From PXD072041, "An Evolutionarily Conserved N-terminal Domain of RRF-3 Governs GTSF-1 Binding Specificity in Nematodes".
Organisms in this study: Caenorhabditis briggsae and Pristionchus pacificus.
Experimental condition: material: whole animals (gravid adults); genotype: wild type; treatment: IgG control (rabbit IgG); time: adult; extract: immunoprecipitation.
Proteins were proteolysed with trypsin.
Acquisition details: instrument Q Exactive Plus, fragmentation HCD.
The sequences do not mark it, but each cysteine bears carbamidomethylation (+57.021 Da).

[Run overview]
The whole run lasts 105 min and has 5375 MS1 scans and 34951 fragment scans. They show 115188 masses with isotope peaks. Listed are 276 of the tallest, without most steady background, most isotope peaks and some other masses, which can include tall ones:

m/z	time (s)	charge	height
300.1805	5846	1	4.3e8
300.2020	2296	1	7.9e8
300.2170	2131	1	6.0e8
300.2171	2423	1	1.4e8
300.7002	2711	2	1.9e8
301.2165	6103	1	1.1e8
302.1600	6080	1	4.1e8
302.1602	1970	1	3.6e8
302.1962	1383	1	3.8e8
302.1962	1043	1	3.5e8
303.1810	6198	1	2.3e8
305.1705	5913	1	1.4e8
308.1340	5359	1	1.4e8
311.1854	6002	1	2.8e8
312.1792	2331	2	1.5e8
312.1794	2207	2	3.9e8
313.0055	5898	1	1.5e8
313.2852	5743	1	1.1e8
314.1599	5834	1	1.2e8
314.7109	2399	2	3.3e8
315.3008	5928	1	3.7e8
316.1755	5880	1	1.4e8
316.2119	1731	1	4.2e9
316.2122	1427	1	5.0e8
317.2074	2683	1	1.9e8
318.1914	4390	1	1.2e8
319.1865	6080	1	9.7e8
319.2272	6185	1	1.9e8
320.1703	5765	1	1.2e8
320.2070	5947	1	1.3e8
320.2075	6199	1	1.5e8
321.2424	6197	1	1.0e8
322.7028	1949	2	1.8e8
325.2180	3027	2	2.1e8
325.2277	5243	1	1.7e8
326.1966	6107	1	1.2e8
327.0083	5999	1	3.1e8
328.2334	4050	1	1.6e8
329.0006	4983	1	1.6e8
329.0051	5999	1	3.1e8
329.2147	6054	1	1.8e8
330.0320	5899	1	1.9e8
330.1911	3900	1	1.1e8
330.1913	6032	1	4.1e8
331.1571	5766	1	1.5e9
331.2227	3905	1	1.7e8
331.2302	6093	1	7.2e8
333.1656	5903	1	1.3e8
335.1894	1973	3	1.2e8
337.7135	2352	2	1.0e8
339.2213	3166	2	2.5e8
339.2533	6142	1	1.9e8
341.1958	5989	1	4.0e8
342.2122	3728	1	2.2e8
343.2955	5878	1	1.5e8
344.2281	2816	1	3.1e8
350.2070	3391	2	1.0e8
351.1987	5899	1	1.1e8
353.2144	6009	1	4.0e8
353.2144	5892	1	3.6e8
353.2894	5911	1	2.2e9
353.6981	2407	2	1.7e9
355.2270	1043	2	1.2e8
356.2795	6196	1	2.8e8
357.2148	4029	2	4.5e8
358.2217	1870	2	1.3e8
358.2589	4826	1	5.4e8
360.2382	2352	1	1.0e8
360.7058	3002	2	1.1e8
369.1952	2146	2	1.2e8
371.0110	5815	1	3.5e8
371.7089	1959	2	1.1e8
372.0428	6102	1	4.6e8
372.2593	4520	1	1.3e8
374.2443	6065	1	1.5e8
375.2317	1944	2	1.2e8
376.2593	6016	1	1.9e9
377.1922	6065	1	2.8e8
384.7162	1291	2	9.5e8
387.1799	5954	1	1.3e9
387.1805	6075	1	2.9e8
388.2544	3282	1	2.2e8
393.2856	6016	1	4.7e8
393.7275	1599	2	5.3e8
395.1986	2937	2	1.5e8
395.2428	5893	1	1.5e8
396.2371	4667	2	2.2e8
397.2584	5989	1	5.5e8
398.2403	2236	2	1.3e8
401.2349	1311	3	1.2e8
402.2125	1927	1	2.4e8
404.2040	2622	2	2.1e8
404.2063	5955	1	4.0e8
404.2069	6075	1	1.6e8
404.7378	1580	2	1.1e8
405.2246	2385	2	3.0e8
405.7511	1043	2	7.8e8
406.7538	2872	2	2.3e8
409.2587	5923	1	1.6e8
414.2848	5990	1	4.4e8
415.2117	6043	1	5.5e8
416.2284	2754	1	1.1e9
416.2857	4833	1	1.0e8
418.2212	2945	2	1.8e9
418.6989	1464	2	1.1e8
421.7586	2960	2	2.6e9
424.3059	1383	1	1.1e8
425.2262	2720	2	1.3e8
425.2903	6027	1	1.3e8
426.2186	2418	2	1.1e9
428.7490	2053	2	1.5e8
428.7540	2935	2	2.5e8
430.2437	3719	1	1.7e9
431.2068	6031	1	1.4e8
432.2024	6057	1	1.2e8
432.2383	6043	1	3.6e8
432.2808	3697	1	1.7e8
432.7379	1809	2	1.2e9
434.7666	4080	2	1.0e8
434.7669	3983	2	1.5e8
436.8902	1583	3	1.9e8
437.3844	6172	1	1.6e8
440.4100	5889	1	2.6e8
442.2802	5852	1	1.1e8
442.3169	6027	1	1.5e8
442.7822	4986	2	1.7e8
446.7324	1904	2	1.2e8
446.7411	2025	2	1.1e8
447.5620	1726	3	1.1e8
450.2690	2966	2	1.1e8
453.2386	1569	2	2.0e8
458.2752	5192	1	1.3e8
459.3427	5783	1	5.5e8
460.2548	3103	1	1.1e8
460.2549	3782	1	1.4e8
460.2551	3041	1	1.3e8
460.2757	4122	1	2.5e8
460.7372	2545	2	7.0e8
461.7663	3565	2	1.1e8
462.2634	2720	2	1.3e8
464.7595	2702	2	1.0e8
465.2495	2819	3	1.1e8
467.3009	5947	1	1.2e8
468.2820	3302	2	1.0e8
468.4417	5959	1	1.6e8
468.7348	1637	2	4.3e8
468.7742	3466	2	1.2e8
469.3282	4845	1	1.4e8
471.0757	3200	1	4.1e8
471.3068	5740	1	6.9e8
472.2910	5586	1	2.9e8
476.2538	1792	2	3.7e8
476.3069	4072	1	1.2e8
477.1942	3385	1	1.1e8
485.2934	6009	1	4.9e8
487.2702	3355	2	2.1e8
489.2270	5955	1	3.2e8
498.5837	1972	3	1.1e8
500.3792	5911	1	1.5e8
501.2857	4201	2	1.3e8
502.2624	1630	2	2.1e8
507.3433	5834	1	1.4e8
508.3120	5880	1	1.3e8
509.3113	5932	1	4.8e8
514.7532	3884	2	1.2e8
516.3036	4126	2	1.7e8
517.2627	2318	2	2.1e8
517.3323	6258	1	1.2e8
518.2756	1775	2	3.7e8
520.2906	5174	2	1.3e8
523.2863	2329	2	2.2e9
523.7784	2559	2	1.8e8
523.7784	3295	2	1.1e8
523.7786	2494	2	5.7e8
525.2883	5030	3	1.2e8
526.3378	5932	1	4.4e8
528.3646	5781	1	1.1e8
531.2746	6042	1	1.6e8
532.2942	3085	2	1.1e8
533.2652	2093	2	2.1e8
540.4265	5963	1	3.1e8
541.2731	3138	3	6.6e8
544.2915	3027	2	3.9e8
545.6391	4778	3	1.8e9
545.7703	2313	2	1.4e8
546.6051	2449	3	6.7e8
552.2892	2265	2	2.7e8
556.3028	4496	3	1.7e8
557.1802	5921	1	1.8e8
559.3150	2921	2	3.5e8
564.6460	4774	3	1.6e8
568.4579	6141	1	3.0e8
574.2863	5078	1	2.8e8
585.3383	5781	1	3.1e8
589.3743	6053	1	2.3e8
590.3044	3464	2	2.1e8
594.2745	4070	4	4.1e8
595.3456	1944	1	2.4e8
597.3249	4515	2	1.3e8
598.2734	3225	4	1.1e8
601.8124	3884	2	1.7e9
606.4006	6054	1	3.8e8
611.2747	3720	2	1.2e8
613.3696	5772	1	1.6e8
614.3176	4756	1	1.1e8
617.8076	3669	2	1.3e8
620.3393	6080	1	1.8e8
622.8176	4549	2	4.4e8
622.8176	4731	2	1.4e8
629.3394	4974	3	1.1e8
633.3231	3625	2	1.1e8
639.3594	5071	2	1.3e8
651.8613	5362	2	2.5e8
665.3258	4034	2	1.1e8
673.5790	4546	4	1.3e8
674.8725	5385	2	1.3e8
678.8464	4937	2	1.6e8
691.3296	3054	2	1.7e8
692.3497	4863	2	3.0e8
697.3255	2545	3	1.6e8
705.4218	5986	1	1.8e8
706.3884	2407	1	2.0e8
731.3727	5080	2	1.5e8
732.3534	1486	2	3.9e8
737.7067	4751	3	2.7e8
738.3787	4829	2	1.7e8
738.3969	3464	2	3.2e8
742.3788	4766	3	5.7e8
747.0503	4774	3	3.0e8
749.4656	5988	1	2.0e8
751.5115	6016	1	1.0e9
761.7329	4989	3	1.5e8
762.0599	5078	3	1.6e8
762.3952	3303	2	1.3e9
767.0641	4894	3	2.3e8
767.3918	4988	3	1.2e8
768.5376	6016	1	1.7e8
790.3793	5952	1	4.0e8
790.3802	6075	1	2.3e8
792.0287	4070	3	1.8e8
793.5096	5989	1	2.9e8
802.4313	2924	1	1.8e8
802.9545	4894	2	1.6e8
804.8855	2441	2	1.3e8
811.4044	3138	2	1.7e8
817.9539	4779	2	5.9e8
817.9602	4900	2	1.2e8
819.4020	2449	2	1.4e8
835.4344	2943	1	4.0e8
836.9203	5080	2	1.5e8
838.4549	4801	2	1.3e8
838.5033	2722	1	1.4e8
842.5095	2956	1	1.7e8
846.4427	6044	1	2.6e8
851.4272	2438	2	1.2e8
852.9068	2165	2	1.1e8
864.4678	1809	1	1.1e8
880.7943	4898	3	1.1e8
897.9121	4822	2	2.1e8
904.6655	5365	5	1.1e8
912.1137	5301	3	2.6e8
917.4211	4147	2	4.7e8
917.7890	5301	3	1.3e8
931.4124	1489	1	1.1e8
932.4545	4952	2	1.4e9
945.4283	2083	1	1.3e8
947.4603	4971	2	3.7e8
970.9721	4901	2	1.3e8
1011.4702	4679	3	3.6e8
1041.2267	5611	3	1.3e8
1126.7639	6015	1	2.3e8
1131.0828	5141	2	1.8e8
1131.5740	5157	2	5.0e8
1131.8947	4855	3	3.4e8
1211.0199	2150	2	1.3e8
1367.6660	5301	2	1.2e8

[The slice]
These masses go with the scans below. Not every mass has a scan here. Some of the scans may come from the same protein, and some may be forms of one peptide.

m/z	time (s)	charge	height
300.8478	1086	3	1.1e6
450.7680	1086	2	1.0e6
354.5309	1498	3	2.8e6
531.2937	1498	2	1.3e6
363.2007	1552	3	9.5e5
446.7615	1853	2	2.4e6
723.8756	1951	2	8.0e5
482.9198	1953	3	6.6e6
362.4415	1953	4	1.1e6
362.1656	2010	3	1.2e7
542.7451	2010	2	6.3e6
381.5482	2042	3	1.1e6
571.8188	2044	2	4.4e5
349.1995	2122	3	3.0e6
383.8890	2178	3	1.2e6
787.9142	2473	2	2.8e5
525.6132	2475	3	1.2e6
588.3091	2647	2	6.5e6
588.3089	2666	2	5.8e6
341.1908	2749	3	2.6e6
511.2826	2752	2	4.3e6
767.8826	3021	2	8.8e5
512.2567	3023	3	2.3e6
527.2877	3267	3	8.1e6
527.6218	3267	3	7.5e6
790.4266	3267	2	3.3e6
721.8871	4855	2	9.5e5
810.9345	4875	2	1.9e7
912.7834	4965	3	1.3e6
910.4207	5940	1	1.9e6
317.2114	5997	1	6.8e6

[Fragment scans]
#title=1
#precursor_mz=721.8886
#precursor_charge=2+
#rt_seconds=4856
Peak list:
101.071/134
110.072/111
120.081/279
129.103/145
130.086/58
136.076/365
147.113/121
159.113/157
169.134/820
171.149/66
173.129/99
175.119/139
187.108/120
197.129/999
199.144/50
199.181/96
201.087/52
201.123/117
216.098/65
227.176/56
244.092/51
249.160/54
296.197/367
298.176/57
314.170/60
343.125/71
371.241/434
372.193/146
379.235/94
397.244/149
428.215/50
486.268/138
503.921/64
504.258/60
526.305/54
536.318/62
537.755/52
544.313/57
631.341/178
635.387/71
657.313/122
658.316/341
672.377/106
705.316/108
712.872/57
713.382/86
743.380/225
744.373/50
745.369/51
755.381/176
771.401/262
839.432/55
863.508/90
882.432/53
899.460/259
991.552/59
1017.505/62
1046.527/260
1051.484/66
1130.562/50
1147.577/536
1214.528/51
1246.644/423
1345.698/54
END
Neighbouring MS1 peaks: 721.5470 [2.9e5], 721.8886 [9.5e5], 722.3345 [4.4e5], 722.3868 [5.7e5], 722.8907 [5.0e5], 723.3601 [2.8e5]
Fragment assignments: imm. Q 101.071 | imm. F 120.081 | a2 169.134 | internal-VV-CO 171.149 | internal-VT-CO 173.129 | y1 175.119 | b2 197.129 | internal-VV 199.144 | internal-VT 201.123 | b3 296.197 | y3 371.241 | b4-H2O 379.235 | b4 397.244 | y4 486.268 | b5-H2O 526.305 | b5 544.313 | y6 658.316 | b6 672.377 | y7 771.401 | y8-NH3 882.432 | y8 899.460 | y9 1046.527 | y10 1147.577 | y11 1246.644
Interpretation: PVVTFQLGDDPVR - confident, 99%
Protein: Uncharacterized protein (WBGene00104946, A0A8R1YFW3, Pristionchus pacificus)

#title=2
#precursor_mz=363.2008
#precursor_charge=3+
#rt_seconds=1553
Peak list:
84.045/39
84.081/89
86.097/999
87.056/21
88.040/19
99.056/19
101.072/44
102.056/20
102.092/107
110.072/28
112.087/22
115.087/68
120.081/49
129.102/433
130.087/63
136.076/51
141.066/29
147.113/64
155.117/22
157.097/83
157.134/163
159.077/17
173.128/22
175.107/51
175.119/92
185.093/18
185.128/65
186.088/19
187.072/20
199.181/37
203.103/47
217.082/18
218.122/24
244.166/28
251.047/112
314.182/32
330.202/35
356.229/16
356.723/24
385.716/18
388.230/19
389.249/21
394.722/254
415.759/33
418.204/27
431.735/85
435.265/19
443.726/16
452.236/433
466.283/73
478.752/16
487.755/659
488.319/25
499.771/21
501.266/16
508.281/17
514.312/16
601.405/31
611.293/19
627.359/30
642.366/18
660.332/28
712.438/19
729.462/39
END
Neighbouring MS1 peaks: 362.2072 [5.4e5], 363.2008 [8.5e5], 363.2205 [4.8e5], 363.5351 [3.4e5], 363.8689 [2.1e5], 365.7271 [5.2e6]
Fragment assignments: imm. E-H2O 84.045 | imm. L/I 86.097 | imm. D 88.040 | imm. Q 101.072 | imm. E 102.056 | imm. R-NH3 112.087 | a2 157.134 | internal-AD-CO 159.077 | y1 175.119 | b2 185.128 | internal-AD 187.072 | y5²⁺ 330.202 | y6-H2O²⁺ 385.716 | y6²⁺ 394.722 | y7-NH3²⁺ 443.726 | y7²⁺ 452.236 | y8-H2O²⁺ 478.752 | y8²⁺ 487.755 | y4-NH3 514.312 | y5-NH3 642.366
Interpretation: LADEQSLRR - probable, 85%

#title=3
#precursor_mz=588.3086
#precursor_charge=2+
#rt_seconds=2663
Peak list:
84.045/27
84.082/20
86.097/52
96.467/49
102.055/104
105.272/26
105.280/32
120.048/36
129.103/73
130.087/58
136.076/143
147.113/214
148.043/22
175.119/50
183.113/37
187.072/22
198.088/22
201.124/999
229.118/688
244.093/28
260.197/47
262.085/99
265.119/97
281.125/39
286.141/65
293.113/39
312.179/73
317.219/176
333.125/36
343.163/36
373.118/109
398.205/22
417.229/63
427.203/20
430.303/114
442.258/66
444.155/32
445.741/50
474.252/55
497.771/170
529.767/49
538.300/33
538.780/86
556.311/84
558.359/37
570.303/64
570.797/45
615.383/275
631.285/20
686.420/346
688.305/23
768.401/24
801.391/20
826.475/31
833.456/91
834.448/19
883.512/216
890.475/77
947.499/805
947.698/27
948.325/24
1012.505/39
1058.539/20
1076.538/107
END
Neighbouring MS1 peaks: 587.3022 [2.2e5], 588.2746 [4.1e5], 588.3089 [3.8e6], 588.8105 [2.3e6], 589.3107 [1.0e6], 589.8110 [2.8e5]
Fragment assignments: imm. E-H2O 84.045 | imm. K-NH3 84.082 | imm. L/I 86.097 | imm. E 102.055 | y1-H2O 129.103 | y1-NH3 130.087 | y1 147.113 | internal-EG 187.072 | a2 201.124 | b2 229.118 | internal-EGG 244.093 | y2 260.197 | internal-GGM(ox) 262.085 | b3 286.141 | y3 317.219 | internal-GGM(ox)A 333.125 | b4 343.163 | y8²⁺ 417.229 | y4 430.303 | y9²⁺ 445.741 | y10²⁺ 474.252 | y11-H2O²⁺ 529.767 | p-CH4SO²⁺ 556.311 | y5 558.359 | y6 615.383 | y7 686.420 | y9-CH4SO 826.475 | y8 833.456 | y9 890.475 | y10 947.499 | y11-H2O 1058.539 | y11 1076.538
Interpretation: VEGGM(ox)AGQLGLK - confident, 99%
Protein: Uncharacterized protein (WBGene00104946, A0A8R1YFW3, Pristionchus pacificus)

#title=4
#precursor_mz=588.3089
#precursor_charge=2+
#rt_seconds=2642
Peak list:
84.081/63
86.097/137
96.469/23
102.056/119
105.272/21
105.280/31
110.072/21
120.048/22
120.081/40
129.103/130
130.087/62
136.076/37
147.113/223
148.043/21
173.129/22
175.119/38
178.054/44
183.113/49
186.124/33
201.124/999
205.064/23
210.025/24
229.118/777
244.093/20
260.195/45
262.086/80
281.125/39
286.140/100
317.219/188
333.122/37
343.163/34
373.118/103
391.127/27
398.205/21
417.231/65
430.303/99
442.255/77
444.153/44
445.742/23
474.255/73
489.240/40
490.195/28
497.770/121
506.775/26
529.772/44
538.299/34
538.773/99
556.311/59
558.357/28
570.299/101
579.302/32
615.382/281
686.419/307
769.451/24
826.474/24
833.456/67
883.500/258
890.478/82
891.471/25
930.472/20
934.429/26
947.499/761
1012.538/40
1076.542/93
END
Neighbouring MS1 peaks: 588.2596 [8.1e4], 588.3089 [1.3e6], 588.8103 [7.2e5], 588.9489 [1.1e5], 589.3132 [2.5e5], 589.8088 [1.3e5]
Same precursor as scan 3 and at about the same time. The peaks in common include that scan's y7, y8, y8²⁺, y9, y9²⁺, y10, y10²⁺ and y11.
Fragment assignments: imm. K-NH3 84.081 | imm. L/I 86.097 | imm. E 102.056 | y1-H2O 129.103 | y1-NH3 130.087 | y1 147.113 | a2 201.124 | internal-GM(ox) 205.064 | b2 229.118 | internal-EGG 244.093 | y2 260.195 | internal-GGM(ox) 262.086 | b3 286.140 | y3 317.219 | internal-GGM(ox)A 333.122 | b4 343.163 | internal-EGGM(ox) 391.127 | y8²⁺ 417.231 | y4 430.303 | y10-CH4SO²⁺ 442.255 | y9²⁺ 445.742 | y10²⁺ 474.255 | b5 490.195 | y11-CH4SO²⁺ 506.775 | y11-H2O²⁺ 529.772 | y11²⁺ 538.773 | p-CH4SO²⁺ 556.311 | y5 558.357 | p-H2O²⁺ 579.302 | y6 615.382 | y7 686.419 | y9-CH4SO 826.474 | y8 833.456 | y10-CH4SO 883.500 | y9 890.478 | y10-NH3 930.472 | y10 947.499 | y11-CH4SO 1012.538 | y11 1076.542
Interpretation: VEGGM(ox)AGQLGLK - confident, 99%
Protein: Uncharacterized protein (WBGene00104946, A0A8R1YFW3, Pristionchus pacificus)

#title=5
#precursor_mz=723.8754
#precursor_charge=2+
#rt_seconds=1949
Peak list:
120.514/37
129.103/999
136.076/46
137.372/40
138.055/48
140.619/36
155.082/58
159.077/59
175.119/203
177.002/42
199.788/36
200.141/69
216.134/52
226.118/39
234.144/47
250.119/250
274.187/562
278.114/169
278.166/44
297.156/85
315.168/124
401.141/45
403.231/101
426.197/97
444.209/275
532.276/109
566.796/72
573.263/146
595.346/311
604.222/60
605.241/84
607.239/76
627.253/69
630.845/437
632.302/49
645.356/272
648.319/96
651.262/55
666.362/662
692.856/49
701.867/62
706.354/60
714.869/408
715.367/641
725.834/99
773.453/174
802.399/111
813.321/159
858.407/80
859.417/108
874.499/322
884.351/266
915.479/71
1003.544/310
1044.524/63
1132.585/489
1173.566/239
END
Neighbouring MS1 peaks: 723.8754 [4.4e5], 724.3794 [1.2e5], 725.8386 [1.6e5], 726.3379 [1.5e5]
Fragment assignments: a2 159.077 | y1 175.119 | internal-AK 200.141 | y2 274.187 | b3-H2O 297.156 | b3 315.168 | y3 403.231 | b4-H2O 426.197 | b4 444.209 | y4 532.276 | y9²⁺ 566.796 | y10²⁺ 630.845 | y5 645.356 | y11²⁺ 666.362 | p-H2O²⁺ 714.869 | p-NH3²⁺ 715.367 | y6 773.453 | b7 802.399 | y7 874.499 | b8 915.479 | y8 1003.544 | b9 1044.524 | y9 1132.585 | b10 1173.566
Interpretation: DAKEETKLEEVR - confident, 99%
Protein: Uncharacterized protein (WBGene00104946, A0A8R1YFW3, Pristionchus pacificus)

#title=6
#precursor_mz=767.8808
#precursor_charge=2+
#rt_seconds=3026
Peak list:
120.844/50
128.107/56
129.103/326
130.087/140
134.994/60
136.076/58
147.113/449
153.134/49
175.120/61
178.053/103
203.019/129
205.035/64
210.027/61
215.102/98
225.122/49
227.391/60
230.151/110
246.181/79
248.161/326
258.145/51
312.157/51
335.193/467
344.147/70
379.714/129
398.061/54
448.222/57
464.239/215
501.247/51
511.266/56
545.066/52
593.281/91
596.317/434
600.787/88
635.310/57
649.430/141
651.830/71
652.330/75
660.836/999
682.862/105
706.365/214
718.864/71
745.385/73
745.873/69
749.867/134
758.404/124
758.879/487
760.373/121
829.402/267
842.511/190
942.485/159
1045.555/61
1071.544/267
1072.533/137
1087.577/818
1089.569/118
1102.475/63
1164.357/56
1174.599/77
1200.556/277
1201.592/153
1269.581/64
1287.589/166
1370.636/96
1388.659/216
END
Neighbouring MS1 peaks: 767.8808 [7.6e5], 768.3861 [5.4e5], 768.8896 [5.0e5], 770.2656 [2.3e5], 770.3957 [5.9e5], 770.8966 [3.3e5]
Fragment assignments: y1-H2O 129.103 | y1-NH3 130.087 | y1 147.113 | b2 215.102 | y2-H2O 230.151 | y2 248.161 | y3 335.193 | b3 344.147 | y4 464.239 | y5 593.281 | y10²⁺ 596.317 | b10²⁺ 600.787 | b11-H2O²⁺ 635.310 | y11-H2O²⁺ 651.830 | y11-NH3²⁺ 652.330 | y11²⁺ 660.836 | y6 706.365 | p-H2O²⁺ 758.879 | b7 829.402 | b8 942.485 | b9 1071.544 | y10-NH3 1174.599 | b10 1200.556 | b11-H2O 1269.581 | b11 1287.589 | b12-H2O 1370.636 | b12 1388.659
Interpretation: VDELRTDIEESTK - probable, 90%
Protein: Uncharacterized protein (WBGene00104946, A0A8R1YFW3, Pristionchus pacificus)

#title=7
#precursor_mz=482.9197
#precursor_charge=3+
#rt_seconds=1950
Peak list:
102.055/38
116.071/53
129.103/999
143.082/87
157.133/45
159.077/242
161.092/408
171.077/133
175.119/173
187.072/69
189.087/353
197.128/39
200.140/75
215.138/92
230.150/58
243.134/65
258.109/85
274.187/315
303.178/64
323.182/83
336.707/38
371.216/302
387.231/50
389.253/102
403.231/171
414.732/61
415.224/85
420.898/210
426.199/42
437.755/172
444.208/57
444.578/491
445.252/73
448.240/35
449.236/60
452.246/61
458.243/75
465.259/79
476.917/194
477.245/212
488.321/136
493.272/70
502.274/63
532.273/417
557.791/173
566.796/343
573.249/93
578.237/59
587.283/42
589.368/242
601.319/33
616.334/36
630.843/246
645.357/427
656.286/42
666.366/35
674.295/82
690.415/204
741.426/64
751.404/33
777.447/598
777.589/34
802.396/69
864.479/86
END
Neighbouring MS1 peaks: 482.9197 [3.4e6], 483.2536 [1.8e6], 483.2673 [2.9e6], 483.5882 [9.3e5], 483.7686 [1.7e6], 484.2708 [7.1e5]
The same neutral mass as scan 5, in a different charge state and at about the same time. Recurring here: scan 5's y1, y2, y3, y4, y5, y9²⁺, y10²⁺ and y11²⁺.
Fragment assignments: imm. E 102.055 | a2 159.077 | y1 175.119 | b2 187.072 | internal-AK 200.140 | internal-LE-CO 215.138 | internal-TK 230.150 | internal-LE 243.134 | y2 274.187 | y5²⁺ 323.182 | y6²⁺ 387.231 | y3 403.231 | y10³⁺ 420.898 | b4-H2O 426.199 | y7²⁺ 437.755 | b4 444.208 | y11³⁺ 444.578 | b8-H2O²⁺ 449.236 | b8²⁺ 458.243 | p-H2O³⁺ 476.917 | p-NH3³⁺ 477.245 | y8-H2O²⁺ 493.272 | y8²⁺ 502.274 | y4 532.273 | y9-H2O²⁺ 557.791 | y9²⁺ 566.796 | b5 573.249 | b10²⁺ 587.283 | y10²⁺ 630.843 | y5 645.357 | b6-H2O 656.286 | y11²⁺ 666.366 | b6 674.295 | b7 802.396
Interpretation: DAKEETKLEEVR - confident, 99%
Protein: Uncharacterized protein (WBGene00104946, A0A8R1YFW3, Pristionchus pacificus)

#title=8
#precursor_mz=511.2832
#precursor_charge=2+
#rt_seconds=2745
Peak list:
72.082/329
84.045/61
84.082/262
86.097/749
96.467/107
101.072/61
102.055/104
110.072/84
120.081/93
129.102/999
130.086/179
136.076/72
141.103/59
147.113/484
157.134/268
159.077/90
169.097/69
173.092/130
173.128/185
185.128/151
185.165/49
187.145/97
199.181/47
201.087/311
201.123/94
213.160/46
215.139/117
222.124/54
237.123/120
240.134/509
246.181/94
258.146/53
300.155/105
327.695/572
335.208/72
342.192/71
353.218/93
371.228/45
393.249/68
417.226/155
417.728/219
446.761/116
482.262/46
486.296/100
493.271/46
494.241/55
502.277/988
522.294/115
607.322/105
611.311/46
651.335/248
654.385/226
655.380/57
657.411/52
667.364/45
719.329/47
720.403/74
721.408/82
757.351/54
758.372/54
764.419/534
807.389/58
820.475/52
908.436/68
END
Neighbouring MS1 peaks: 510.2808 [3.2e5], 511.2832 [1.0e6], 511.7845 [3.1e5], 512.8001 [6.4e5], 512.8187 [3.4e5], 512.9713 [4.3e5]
Fragment assignments: imm. V 72.082 | imm. E-H2O 84.045 | imm. K-NH3 84.082 | imm. L/I 86.097 | a1 102.055 | imm. F 120.081 | y1-H2O 129.102 | y1-NH3 130.086 | y1 147.113 | b2-H2O 240.134 | y2 246.181 | b2 258.146 | b3-H2O 353.218 | b3 371.228 | y3 393.249 | y7²⁺ 446.761 | b4-H2O 482.262 | p-H2O²⁺ 502.277 | y4 522.294 | y5 651.335 | b6-H2O 758.372 | y6 764.419
Interpretation: EKLEEFVK - confident, 99%
Protein: Uncharacterized protein (WBGene00104946, A0A8R1YFW3, Pristionchus pacificus)
Likely interfering peptide: AEVIIM(ox)ATR, 2+, precursor 510.28. Ions: b2 201.087 | b3 300.155 | y4 494.241 | y5 607.322 | y6 720.403

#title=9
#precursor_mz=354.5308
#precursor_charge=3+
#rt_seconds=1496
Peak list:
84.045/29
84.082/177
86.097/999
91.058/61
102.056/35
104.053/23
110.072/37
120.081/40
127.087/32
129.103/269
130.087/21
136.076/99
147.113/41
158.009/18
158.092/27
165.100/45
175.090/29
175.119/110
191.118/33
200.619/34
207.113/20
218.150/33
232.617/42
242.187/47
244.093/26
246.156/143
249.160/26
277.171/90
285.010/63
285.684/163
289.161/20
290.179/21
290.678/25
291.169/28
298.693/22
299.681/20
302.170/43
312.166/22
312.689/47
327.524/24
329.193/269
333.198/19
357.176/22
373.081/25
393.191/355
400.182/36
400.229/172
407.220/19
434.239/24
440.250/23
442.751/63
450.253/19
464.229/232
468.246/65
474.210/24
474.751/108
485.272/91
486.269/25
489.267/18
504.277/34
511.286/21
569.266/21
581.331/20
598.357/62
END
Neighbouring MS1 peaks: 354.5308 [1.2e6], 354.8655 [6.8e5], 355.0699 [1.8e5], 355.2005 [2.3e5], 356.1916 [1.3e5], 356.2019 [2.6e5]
Fragment assignments: imm. E-H2O 84.045 | imm. K-NH3 84.082 | imm. L/I 86.097 | imm. E 102.056 | imm. M 104.053 | y1-NH3 158.092 | y1 175.119 | y4-CH4SO²⁺ 200.619 | y4²⁺ 232.617 | b2 242.187 | internal-EN 244.093 | y2 246.156 | y5²⁺ 289.161 | b5-H2O²⁺ 290.678 | b5-NH3²⁺ 291.169 | b5²⁺ 299.681 | y3-CH4SO 329.193 | p-CH4SO³⁺ 333.198 | internal-ENL 357.176 | y3 393.191 | y4-CH4SO 400.229 | y8-CH4SO²⁺ 442.751 | y4 464.229 | b4-NH3 468.246 | y8²⁺ 474.751 | b4 485.272 | b5-NH3 581.331 | b5 598.357
Interpretation: LKENLAM(ox)AR - confident, 99%
Protein: Uncharacterized protein (WBGene00104946, A0A8R1YFW3, Pristionchus pacificus)

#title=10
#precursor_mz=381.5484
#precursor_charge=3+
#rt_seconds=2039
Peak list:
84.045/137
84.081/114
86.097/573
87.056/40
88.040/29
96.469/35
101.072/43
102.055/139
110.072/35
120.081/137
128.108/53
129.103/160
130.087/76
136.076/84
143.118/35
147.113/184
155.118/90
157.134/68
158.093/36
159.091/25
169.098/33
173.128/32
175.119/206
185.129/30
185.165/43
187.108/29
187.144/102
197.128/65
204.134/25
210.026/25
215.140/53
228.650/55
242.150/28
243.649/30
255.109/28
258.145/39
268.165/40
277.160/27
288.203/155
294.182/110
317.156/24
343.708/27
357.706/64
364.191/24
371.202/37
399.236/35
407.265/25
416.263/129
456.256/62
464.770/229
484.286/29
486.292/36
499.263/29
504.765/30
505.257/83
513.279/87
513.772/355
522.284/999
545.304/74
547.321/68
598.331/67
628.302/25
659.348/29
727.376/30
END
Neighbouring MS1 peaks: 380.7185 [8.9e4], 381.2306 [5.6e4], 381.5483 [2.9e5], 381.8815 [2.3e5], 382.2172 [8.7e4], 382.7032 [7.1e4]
Fragment assignments: imm. E-H2O 84.045 | imm. L/I 86.097 | imm. N 87.056 | imm. D 88.040 | imm. Q 101.072 | imm. E 102.055 | y1-NH3 158.093 | y1 175.119 | a2 187.108 | internal-QL 242.150 | y2 288.203 | b6²⁺ 364.191 | b3 371.202 | y3-NH3 399.236 | y3 416.263 | y7-NH3²⁺ 456.256 | y7²⁺ 464.770 | b4 484.286 | internal-DRLN 499.263 | y8-H2O²⁺ 513.279 | y8-NH3²⁺ 513.772 | y8²⁺ 522.284 | y4 545.304 | b5 598.331 | y5 659.348 | b6 727.376
Interpretation: VDRLNEQLR - confident, 99%
Protein: Uncharacterized protein (WBGene00104946, A0A8R1YFW3, Pristionchus pacificus)

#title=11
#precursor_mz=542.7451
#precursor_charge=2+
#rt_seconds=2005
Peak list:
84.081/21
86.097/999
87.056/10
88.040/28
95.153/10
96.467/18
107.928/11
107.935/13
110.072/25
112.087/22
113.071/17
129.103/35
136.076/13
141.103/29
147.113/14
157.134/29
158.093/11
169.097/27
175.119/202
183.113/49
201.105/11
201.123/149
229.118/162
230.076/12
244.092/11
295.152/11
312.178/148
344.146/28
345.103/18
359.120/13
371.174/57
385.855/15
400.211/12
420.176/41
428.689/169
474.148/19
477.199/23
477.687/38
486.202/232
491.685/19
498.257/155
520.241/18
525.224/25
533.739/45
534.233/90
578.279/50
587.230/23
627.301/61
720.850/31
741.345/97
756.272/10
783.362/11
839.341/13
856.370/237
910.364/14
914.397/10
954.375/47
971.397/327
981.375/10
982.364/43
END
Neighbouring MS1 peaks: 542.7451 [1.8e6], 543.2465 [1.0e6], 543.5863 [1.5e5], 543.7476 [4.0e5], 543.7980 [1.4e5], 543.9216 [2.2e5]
Fragment assignments: imm. L/I 86.097 | imm. N 87.056 | imm. D 88.040 | imm. H 110.072 | imm. R-NH3 112.087 | y1-NH3 158.093 | y1 175.119 | a2 201.123 | b2 229.118 | internal-DN 230.076 | internal-NE 244.092 | y2-NH3 295.152 | y2 312.178 | b3 344.146 | internal-DDN 345.103 | internal-DNE 359.120 | y5²⁺ 371.174 | y6-NH3²⁺ 420.176 | y6²⁺ 428.689 | internal-DDNE 474.148 | y7-H2O²⁺ 477.199 | y7-NH3²⁺ 477.687 | y7²⁺ 486.202 | y3 498.257 | p-H2O²⁺ 533.739 | p-NH3²⁺ 534.233 | b5 587.230 | y4 627.301 | y5 741.345 | y6-NH3 839.341 | y6 856.370 | b7 910.364 | y7-NH3 954.375 | y7 971.397
Interpretation: IDDNEWHR - confident, 99%
Protein: Uncharacterized protein (WBGene00104946, A0A8R1YFW3, Pristionchus pacificus)

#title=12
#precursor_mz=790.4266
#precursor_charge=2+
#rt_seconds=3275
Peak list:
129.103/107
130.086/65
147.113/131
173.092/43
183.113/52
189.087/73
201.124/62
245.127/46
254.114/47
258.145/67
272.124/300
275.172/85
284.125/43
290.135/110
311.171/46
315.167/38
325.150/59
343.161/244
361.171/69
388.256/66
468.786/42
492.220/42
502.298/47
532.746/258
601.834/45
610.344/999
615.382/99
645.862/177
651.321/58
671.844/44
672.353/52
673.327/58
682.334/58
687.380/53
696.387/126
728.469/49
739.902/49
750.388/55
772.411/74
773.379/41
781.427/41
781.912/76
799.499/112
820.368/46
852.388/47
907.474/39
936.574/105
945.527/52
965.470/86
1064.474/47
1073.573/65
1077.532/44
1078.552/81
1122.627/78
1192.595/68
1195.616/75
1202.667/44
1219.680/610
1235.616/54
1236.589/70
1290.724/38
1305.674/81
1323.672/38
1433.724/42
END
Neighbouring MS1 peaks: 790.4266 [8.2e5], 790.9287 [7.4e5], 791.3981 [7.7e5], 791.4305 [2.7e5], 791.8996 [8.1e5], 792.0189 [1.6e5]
Fragment assignments: y1-H2O 129.103 | y1-NH3 130.086 | y1 147.113 | internal-TA 173.092 | b2 189.087 | y2-NH3 258.145 | b3-H2O 272.124 | y2 275.172 | internal-PGE 284.125 | b3 290.135 | b4-H2O 343.161 | b4 361.171 | y3 388.256 | y8²⁺ 468.786 | internal-PGEHA 492.220 | y4 502.298 | y11-NH3²⁺ 601.834 | y11²⁺ 610.344 | y5 615.382 | y12²⁺ 645.862 | y13-H2O²⁺ 687.380 | y13²⁺ 696.387 | y6 728.469 | y14²⁺ 739.902 | p-H2O²⁺ 781.427 | p-NH3²⁺ 781.912 | y7 799.499 | b9 852.388 | b10 965.470 | b11 1078.552 | y10 1122.627 | b12 1192.595 | y11 1219.680 | y12 1290.724 | b13 1305.674
Interpretation: TSTAPGEHAILNLQK - confident, 99%
Protein: Uncharacterized protein (WBGene00104946, A0A8R1YFW3, Pristionchus pacificus)

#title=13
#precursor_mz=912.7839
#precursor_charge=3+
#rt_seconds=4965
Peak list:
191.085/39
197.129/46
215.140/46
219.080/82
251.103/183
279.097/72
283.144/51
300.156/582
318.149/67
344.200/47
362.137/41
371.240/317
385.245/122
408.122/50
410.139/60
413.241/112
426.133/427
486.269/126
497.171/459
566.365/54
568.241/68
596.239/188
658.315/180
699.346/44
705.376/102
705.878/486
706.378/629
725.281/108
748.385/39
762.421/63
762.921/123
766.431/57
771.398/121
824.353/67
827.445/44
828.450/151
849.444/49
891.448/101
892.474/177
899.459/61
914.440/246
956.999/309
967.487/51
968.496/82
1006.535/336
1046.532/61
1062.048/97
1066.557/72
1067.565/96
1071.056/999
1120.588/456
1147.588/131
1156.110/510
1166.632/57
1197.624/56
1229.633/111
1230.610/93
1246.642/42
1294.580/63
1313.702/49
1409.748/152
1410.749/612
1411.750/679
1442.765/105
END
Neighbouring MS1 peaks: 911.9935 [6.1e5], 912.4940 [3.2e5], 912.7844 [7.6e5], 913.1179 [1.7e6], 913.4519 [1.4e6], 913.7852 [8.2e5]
Relative to scan 1, the neutral mass is about 1293.57 Da heavier. Shared peaks include scan 1's y3, y4, y6, y7, y8, y9, y10 and y11.
Fragment assignments: internal-M(ox)A-CO 191.085 | internal-PV 197.129 | internal-M(ox)A 219.080 | a2 251.103 | b2 279.097 | internal-M(ox)AV 318.149 | b3-CH4SO 362.137 | y3 371.240 | b3-H2O 408.122 | b3 426.133 | y4 486.269 | b4 497.171 | a5 568.241 | b5 596.239 | y6 658.315 | b6 725.281 | y7 771.398 | b7 824.353 | y15²⁺ 828.450 | p-CH4SO³⁺ 891.448 | y16²⁺ 892.474 | y8 899.459 | y17²⁺ 956.999 | y18²⁺ 1006.535 | y9 1046.532 | y19-H2O²⁺ 1062.048 | y19²⁺ 1071.056 | y20²⁺ 1120.588 | y10 1147.588 | y21²⁺ 1156.110 | y22-CH4SO²⁺ 1197.624 | y22²⁺ 1229.633 | y11 1246.642 | b11 1294.580 | y13 1442.765
Interpretation: DYM(ox)AVEVEQGRPVVTFQLGDDPVR - confident, 99%
Protein: Uncharacterized protein (WBGene00104946, A0A8R1YFW3, Pristionchus pacificus)
Likely interfering peptide: VAEIPFVVSDKVESFR, 2+, precursor 911.49. Ions: b3 300.156 | b4 413.241 | y8 967.487 | y9 1066.557 | y12 1409.748

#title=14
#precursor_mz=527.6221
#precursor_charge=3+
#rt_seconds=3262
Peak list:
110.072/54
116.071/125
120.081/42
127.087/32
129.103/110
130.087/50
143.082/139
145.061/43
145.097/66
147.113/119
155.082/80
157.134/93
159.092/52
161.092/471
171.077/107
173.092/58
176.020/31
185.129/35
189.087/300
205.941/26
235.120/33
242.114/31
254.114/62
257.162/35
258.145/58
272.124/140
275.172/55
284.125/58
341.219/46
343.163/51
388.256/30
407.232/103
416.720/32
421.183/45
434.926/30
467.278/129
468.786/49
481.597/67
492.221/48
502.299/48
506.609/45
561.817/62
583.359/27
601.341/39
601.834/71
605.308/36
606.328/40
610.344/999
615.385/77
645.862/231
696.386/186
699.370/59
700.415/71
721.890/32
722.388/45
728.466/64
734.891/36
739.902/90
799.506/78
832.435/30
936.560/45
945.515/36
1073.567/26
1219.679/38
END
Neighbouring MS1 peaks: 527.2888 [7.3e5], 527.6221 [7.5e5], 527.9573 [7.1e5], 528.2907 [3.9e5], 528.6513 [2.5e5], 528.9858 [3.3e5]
Fragment assignments: imm. H 110.072 | internal-PG-CO 127.087 | y1-H2O 129.103 | y1-NH3 130.087 | internal-TA-CO 145.097 | y1 147.113 | internal-PG 155.082 | internal-AI-CO 157.134 | a2 161.092 | b2-H2O 171.077 | internal-TA 173.092 | internal-AI 185.129 | b2 189.087 | y2-H2O 257.162 | y2-NH3 258.145 | b3-H2O 272.124 | y2 275.172 | internal-PGE 284.125 | internal-ILN 341.219 | b4-H2O 343.163 | y3 388.256 | internal-PGEH 421.183 | y8²⁺ 468.786 | internal-PGEHA 492.221 | y4 502.299 | y10²⁺ 561.817 | y11-H2O²⁺ 601.341 | y11-NH3²⁺ 601.834 | internal-PGEHAI 605.308 | y11²⁺ 610.344 | y5 615.385 | y12²⁺ 645.862 | y13²⁺ 696.386 | y6 728.466 | y14²⁺ 739.902 | y7 799.506 | y8 936.560 | y11 1219.679
Interpretation: TSTAPGEHAILNLQK at M+1 - confident, 99%
Protein: Uncharacterized protein (WBGene00104946, A0A8R1YFW3, Pristionchus pacificus)

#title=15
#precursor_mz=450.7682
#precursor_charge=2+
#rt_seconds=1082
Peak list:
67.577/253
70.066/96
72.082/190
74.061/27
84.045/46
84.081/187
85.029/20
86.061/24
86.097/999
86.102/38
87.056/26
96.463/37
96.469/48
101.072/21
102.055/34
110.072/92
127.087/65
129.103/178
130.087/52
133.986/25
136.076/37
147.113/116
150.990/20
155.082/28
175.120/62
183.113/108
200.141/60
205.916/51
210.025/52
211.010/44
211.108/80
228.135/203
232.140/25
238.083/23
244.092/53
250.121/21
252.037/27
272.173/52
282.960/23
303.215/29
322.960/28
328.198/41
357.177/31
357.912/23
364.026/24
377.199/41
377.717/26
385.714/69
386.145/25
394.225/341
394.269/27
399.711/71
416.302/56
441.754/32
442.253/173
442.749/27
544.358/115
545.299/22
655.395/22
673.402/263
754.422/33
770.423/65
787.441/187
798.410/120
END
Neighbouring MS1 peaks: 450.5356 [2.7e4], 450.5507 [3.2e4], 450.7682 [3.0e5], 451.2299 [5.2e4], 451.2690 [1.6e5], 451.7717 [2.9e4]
Fragment assignments: imm. E-H2O 84.045 | imm. K-NH3 84.081 | imm. L/I 86.097 | imm. N 87.056 | imm. Q 101.072 | imm. E 102.055 | y1-H2O 129.103 | y1-NH3 130.087 | y1 147.113 | a2 200.141 | b2-NH3 211.108 | b2 228.135 | internal-NE 244.092 | y2 303.215 | y5-H2O²⁺ 328.198 | b3 357.177 | b6²⁺ 377.717 | y6-NH3²⁺ 385.714 | y6²⁺ 394.225 | y3 416.302 | p-NH3²⁺ 442.253 | y4 544.358 | y5-H2O 655.395 | y5 673.402 | b6 754.422 | y6-NH3 770.423 | y6 787.441
Interpretation: LNEQLRK - confident, 99%
Protein: Uncharacterized protein (WBGene00104946, A0A8R1YFW3, Pristionchus pacificus)

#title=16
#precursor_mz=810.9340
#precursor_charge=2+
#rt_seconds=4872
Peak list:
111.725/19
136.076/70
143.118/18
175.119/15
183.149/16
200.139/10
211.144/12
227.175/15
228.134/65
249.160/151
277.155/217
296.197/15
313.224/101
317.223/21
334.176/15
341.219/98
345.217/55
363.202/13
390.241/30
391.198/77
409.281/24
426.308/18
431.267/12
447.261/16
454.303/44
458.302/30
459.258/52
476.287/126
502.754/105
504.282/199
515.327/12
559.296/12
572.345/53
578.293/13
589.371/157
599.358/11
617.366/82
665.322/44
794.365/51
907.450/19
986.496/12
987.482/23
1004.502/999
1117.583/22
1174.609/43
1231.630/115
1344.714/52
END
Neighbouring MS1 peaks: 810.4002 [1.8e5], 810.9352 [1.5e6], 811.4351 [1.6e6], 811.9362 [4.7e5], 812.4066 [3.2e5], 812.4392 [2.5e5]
Fragment assignments: imm. Y 136.076 | y1 175.119 | internal-IP-CO 183.149 | internal-IP 211.144 | internal-LGG 228.134 | a2 249.160 | b2 277.155 | internal-YLG 334.176 | internal-LGGI 341.219 | b3 390.241 | internal-YLGG 391.198 | b4 447.261 | a5 476.287 | y9²⁺ 502.754 | b5 504.282 | y10²⁺ 559.296 | y5 578.293 | a6 589.371 | b6-H2O 599.358 | b6 617.366 | y6 665.322 | y7 794.365 | y8 907.450 | y9-H2O 986.496 | y9-NH3 987.482 | y9 1004.502 | y10 1117.583 | y11 1174.609 | y12 1231.630 | y13 1344.714
Interpretation: LYLGGIPIESSTNTR - confident, 99%
Protein: Uncharacterized protein (WBGene00104946, A0A8R1YFW3, Pristionchus pacificus)

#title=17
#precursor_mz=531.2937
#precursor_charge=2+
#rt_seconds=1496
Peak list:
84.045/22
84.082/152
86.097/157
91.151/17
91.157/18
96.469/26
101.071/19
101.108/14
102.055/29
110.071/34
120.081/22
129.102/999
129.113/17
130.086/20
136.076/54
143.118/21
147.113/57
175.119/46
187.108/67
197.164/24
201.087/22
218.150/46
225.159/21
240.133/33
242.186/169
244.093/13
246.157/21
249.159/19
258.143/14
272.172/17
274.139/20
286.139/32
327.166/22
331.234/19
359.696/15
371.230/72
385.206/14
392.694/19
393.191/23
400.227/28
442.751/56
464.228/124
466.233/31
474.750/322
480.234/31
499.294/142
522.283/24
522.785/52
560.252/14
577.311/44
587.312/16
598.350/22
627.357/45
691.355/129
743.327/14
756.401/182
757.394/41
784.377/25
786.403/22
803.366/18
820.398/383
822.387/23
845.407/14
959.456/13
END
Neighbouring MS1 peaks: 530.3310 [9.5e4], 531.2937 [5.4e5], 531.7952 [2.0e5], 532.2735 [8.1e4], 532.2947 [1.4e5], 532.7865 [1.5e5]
Same neutral mass as scan 9, at another charge and at about the same time. Recurring here: scan 9's b2, b5, y1, y2, y3, y4 and y8²⁺.
Fragment assignments: imm. E-H2O 84.045 | imm. K-NH3 84.082 | imm. L/I 86.097 | imm. K 101.108 | imm. E 102.055 | imm. R 129.113 | y1 175.119 | b2-NH3 225.159 | b2 242.186 | y2 246.157 | b3 371.230 | y3 393.191 | y8-CH4SO²⁺ 442.751 | y4 464.228 | y8-NH3²⁺ 466.233 | y8²⁺ 474.750 | p-CH4SO²⁺ 499.294 | p-H2O²⁺ 522.283 | y5 577.311 | b5 598.350 | y6-CH4SO 627.357 | y6 691.355 | y7-CH4SO 756.401 | y7-NH3 803.366 | y7 820.398
Interpretation: LKENLAM(ox)AR - confident, 99%
Protein: Uncharacterized protein (WBGene00104946, A0A8R1YFW3, Pristionchus pacificus)

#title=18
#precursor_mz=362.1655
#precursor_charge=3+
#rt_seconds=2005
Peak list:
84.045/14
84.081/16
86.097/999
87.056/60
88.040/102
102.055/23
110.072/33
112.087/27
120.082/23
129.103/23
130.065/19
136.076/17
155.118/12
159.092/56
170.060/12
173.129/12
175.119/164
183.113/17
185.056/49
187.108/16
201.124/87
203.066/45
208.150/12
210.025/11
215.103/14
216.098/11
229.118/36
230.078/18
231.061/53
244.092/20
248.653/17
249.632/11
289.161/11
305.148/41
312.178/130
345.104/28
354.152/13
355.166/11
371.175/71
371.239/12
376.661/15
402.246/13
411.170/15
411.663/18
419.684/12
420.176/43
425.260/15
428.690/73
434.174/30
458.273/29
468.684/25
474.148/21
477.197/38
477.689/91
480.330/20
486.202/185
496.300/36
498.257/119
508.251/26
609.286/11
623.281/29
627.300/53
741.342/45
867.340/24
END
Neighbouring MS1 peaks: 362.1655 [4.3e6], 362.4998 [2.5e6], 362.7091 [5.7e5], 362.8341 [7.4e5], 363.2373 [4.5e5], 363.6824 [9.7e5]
The same neutral mass as scan 11, in a different charge state and at about the same time. Shared peaks include scan 11's y1, y2, y3, y4, y5, y5²⁺, y6²⁺ and y7²⁺.
Fragment assignments: imm. E-H2O 84.045 | imm. L/I 86.097 | imm. N 87.056 | imm. D 88.040 | imm. E 102.055 | imm. H 110.072 | imm. R-NH3 112.087 | imm. W 159.092 | y1 175.119 | a2 201.124 | internal-DD-CO 203.066 | internal-NE-CO 216.098 | b2 229.118 | internal-DN 230.078 | internal-DD 231.061 | internal-NE 244.092 | y3²⁺ 249.632 | y4-H2O²⁺ 305.148 | y2 312.178 | internal-DDN 345.104 | y5²⁺ 371.175 | y6-H2O²⁺ 419.684 | y6-NH3²⁺ 420.176 | y6²⁺ 428.690 | internal-DDNE 474.148 | y7-H2O²⁺ 477.197 | y7-NH3²⁺ 477.689 | y7²⁺ 486.202 | y3 498.257 | y4-H2O 609.286 | y4 627.300 | y5 741.342
Interpretation: IDDNEWHR - confident, 99%
Protein: Uncharacterized protein (WBGene00104946, A0A8R1YFW3, Pristionchus pacificus)

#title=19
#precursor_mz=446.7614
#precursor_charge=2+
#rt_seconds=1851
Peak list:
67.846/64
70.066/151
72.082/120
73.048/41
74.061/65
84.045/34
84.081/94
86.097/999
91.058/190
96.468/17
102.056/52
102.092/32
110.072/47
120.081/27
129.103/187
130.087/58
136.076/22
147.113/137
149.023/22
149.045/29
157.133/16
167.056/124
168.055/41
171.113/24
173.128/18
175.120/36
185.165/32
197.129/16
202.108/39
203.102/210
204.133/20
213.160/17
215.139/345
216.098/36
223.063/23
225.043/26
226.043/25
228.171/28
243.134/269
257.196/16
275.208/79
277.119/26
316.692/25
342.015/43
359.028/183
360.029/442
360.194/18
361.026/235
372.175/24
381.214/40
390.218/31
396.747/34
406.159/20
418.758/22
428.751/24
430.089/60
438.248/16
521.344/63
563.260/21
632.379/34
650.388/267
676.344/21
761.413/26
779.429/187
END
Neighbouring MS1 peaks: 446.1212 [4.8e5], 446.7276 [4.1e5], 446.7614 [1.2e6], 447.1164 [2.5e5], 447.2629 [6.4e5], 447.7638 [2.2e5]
Fragment assignments: imm. V 72.082 | imm. E-H2O 84.045 | imm. K-NH3 84.081 | imm. L/I 86.097 | imm. E 102.056 | imm. F 120.081 | y1-H2O 129.103 | y1-NH3 130.087 | y1 147.113 | a2 215.139 | internal-VK 228.171 | b2 243.134 | y2-H2O 257.196 | y2 275.208 | internal-EF 277.119 | y5-H2O²⁺ 316.692 | b3 372.175 | y6-H2O²⁺ 381.214 | y6²⁺ 390.218 | internal-EEF 406.159 | p-NH3²⁺ 438.248 | y4 521.344 | y5-H2O 632.379 | y5 650.388 | y6-H2O 761.413 | y6 779.429
Interpretation: LEEFVKK - confident, 98%
Protein: Uncharacterized protein (WBGene00104946, A0A8R1YFW3, Pristionchus pacificus)

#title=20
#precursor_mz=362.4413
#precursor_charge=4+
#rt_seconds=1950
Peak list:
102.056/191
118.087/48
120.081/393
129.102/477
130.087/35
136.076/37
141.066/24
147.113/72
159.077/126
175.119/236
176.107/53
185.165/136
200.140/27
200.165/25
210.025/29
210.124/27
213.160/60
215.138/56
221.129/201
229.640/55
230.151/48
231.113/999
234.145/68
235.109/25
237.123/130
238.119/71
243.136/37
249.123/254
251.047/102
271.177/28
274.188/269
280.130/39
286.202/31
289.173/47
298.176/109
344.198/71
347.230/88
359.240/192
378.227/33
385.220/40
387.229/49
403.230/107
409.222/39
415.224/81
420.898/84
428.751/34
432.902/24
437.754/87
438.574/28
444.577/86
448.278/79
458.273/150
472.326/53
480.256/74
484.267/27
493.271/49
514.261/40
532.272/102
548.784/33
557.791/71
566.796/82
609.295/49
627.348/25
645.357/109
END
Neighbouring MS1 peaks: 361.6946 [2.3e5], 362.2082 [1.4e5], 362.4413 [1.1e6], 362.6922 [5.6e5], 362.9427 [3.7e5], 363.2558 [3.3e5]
Same neutral mass as scan 5, in a different charge state and at about the same time. The peaks in common include scan 5's y1, y2, y3, y4, y5 and y9²⁺.
Fragment assignments: imm. E 102.056 | a2 159.077 | y1 175.119 | y2 274.188 | y6-H2O²⁺ 378.227 | y3-H2O 385.220 | y6²⁺ 387.229 | y3 403.230 | y10³⁺ 420.898 | y7-H2O²⁺ 428.751 | y7²⁺ 437.754 | y11³⁺ 444.577 | y8-H2O²⁺ 493.271 | y4-H2O 514.261 | y4 532.272 | y9-H2O²⁺ 557.791 | y9²⁺ 566.796 | y5-H2O 627.348 | y5 645.357
Interpretation: DAKEETKLEEVR - confident, 99%
Protein: Uncharacterized protein (WBGene00104946, A0A8R1YFW3, Pristionchus pacificus)

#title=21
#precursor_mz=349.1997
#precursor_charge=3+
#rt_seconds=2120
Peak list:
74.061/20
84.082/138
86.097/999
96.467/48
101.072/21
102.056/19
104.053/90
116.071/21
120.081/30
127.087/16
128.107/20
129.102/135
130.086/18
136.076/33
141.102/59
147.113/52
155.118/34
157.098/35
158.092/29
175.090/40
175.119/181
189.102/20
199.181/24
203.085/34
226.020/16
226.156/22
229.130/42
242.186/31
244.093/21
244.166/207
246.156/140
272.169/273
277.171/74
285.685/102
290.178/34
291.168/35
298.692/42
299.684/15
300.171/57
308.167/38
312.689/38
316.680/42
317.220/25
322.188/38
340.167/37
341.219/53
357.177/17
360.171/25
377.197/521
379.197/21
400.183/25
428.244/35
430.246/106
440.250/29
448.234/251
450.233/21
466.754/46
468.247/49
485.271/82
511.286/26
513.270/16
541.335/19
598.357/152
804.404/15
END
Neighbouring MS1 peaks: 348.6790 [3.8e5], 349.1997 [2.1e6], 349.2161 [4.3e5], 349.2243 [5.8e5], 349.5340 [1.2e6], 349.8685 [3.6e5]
Against scan 9, the neutral mass is about 15.99 Da lighter. Recurring here: scan 9's b2, b4, b5, b5²⁺, y1 and y2. Shifted by that mass, divided by the ion's charge: scan 9's y3 to 377.197, y4 to 448.234, y8²⁺ to 466.754.
Fragment assignments: imm. K-NH3 84.082 | imm. L/I 86.097 | imm. E 102.056 | imm. M 104.053 | y1-NH3 158.092 | internal-AM-CO 175.090 | y1 175.119 | y3²⁺ 189.102 | internal-AM 203.085 | y2-NH3 229.130 | b2 242.186 | internal-EN 244.093 | y2 246.156 | b5-NH3²⁺ 291.168 | b5²⁺ 299.684 | internal-ENL 357.177 | y3-NH3 360.171 | y3 377.197 | y4 448.234 | y8²⁺ 466.754 | b4-NH3 468.247 | b4 485.271 | b5 598.357 | y7 804.404
Interpretation: LKENLAMAR - confident, 99%
Protein: Uncharacterized protein (WBGene00104946, A0A8R1YFW3, Pristionchus pacificus)

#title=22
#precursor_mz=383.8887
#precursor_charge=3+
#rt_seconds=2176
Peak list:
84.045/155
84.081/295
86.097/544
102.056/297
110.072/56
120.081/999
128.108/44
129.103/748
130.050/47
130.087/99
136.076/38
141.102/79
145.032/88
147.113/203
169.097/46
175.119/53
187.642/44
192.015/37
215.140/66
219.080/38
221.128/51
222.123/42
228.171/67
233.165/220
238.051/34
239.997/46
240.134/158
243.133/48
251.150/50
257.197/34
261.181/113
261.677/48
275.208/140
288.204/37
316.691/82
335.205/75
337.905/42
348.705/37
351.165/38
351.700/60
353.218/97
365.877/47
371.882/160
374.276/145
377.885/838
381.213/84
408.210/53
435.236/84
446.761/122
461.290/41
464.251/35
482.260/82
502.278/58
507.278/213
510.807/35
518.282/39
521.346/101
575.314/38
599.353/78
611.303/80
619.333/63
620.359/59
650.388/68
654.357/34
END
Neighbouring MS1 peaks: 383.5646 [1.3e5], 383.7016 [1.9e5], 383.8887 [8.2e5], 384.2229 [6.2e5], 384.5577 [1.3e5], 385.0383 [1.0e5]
Compared with scan 8, this peptide measures about 128.09 Da heavier. The peaks in common include scan 8's y1. Moved by the same mass, divided by the ion's charge: that scan's y2 to 374.276 (y3 here), y3 to 521.346 (y4 here), y4 to 650.388 (y5 here), y7²⁺ to 510.807 (y8²⁺ here).
Fragment assignments: imm. E-H2O 84.045 | imm. K-NH3 84.081 | imm. L/I 86.097 | a1 102.056 | imm. F 120.081 | y1-H2O 129.103 | y1-NH3 130.087 | y1 147.113 | y3²⁺ 187.642 | internal-LE-CO 215.140 | internal-VK 228.171 | b2-H2O 240.134 | internal-LE 243.133 | y2-H2O 257.197 | y2 275.208 | y5-H2O²⁺ 316.691 | b3-H2O 353.218 | y3 374.276 | p-H2O³⁺ 377.885 | y6-H2O²⁺ 381.213 | y7²⁺ 446.761 | b4-H2O 482.260 | b8²⁺ 502.278 | y8²⁺ 510.807 | y4 521.346 | b5-H2O 611.303 | y5 650.388
Interpretation: EKLEEFVKK - confident, 99%
Protein: Uncharacterized protein (WBGene00104946, A0A8R1YFW3, Pristionchus pacificus)

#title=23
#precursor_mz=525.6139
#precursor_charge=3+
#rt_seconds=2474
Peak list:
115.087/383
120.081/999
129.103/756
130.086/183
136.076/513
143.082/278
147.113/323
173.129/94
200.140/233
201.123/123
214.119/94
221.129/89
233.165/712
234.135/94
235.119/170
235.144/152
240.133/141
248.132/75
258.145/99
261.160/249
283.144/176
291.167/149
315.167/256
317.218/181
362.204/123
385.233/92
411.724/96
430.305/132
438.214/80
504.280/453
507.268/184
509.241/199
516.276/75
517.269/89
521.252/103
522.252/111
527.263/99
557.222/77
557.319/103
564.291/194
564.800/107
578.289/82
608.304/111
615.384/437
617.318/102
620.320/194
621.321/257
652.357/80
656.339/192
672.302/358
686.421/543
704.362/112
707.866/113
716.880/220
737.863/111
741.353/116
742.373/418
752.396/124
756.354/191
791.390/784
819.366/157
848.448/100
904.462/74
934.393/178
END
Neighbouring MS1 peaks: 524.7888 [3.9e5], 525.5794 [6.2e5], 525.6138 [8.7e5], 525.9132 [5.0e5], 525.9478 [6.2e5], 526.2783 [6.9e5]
Against scan 4, the neutral mass is about 399.22 Da heavier. Recurring here: that scan's y1, y3, y4, y6 and y7. Moved by the same mass: that scan's b4 to 742.373 (b8 here).
Fragment assignments: a2 115.087 | y1-H2O 129.103 | y1-NH3 130.086 | b2 143.082 | y1 147.113 | y3 317.218 | y4 430.305 | p-CH4SO³⁺ 504.280 | b11²⁺ 509.241 | y6 615.384 | y13²⁺ 652.357 | y7 686.421 | y14-H2O²⁺ 707.866 | y14²⁺ 716.880 | b8 742.373 | y15²⁺ 752.396
Interpretation: AAEKVEGGM(ox)AGQLGLK - confident, 99%
Protein: Uncharacterized protein (WBGene00104946, A0A8R1YFW3, Pristionchus pacificus)

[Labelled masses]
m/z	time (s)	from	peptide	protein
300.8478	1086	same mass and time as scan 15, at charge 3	LNEQLRK	Uncharacterized protein (A0A8R1YFW3)
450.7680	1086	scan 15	LNEQLRK	Uncharacterized protein (A0A8R1YFW3)
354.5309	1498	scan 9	LKENLAM(ox)AR	Uncharacterized protein (A0A8R1YFW3)
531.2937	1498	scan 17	LKENLAM(ox)AR	Uncharacterized protein (A0A8R1YFW3)
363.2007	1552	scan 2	LADEQSLRR	-
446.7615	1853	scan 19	LEEFVKK	Uncharacterized protein (A0A8R1YFW3)
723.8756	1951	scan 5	DAKEETKLEEVR	Uncharacterized protein (A0A8R1YFW3)
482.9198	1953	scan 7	DAKEETKLEEVR	Uncharacterized protein (A0A8R1YFW3)
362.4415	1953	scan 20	DAKEETKLEEVR	Uncharacterized protein (A0A8R1YFW3)
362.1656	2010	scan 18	IDDNEWHR	Uncharacterized protein (A0A8R1YFW3)
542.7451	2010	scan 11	IDDNEWHR	Uncharacterized protein (A0A8R1YFW3)
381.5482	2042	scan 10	VDRLNEQLR	Uncharacterized protein (A0A8R1YFW3)
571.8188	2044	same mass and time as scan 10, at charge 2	VDRLNEQLR	Uncharacterized protein (A0A8R1YFW3)
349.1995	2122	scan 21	LKENLAMAR	Uncharacterized protein (A0A8R1YFW3)
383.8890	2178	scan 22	EKLEEFVKK	Uncharacterized protein (A0A8R1YFW3)
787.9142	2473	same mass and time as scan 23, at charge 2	AAEKVEGGM(ox)AGQLGLK	Uncharacterized protein (A0A8R1YFW3)
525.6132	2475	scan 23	AAEKVEGGM(ox)AGQLGLK	Uncharacterized protein (A0A8R1YFW3)
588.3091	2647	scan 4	VEGGM(ox)AGQLGLK	Uncharacterized protein (A0A8R1YFW3)
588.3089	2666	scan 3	VEGGM(ox)AGQLGLK	Uncharacterized protein (A0A8R1YFW3)
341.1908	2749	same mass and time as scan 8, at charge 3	EKLEEFVK	Uncharacterized protein (A0A8R1YFW3)
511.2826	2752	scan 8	EKLEEFVK	Uncharacterized protein (A0A8R1YFW3)
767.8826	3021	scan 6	VDELRTDIEESTK	Uncharacterized protein (A0A8R1YFW3)
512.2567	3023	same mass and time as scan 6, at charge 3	VDELRTDIEESTK	Uncharacterized protein (A0A8R1YFW3)
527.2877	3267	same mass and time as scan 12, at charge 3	TSTAPGEHAILNLQK	Uncharacterized protein (A0A8R1YFW3)
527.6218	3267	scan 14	TSTAPGEHAILNLQK at M+1	Uncharacterized protein (A0A8R1YFW3)
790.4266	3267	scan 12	TSTAPGEHAILNLQK	Uncharacterized protein (A0A8R1YFW3)
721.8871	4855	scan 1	PVVTFQLGDDPVR	Uncharacterized protein (A0A8R1YFW3)
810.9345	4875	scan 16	LYLGGIPIESSTNTR	Uncharacterized protein (A0A8R1YFW3)
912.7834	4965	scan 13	DYM(ox)AVEVEQGRPVVTFQLGDDPVR	Uncharacterized protein (A0A8R1YFW3)
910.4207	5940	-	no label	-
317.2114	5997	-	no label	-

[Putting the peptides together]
- Scans 1, 3, 4, 5, 6, 7, 8, 9, 10, 11, 12, 13, 14, 15, 16, 17, 18, 19, 20, 21, 22 and 23: 15 peptides of Uncharacterized protein (WBGene00104946, A0A8R1YFW3, Pristionchus pacificus). These scans cover residues 2510-2522, 2582-2602, 2612-2627, 2661-2679, 2743-2766, 2773-2780, 2807-2821 and 2826-2840 of its 3682 residues.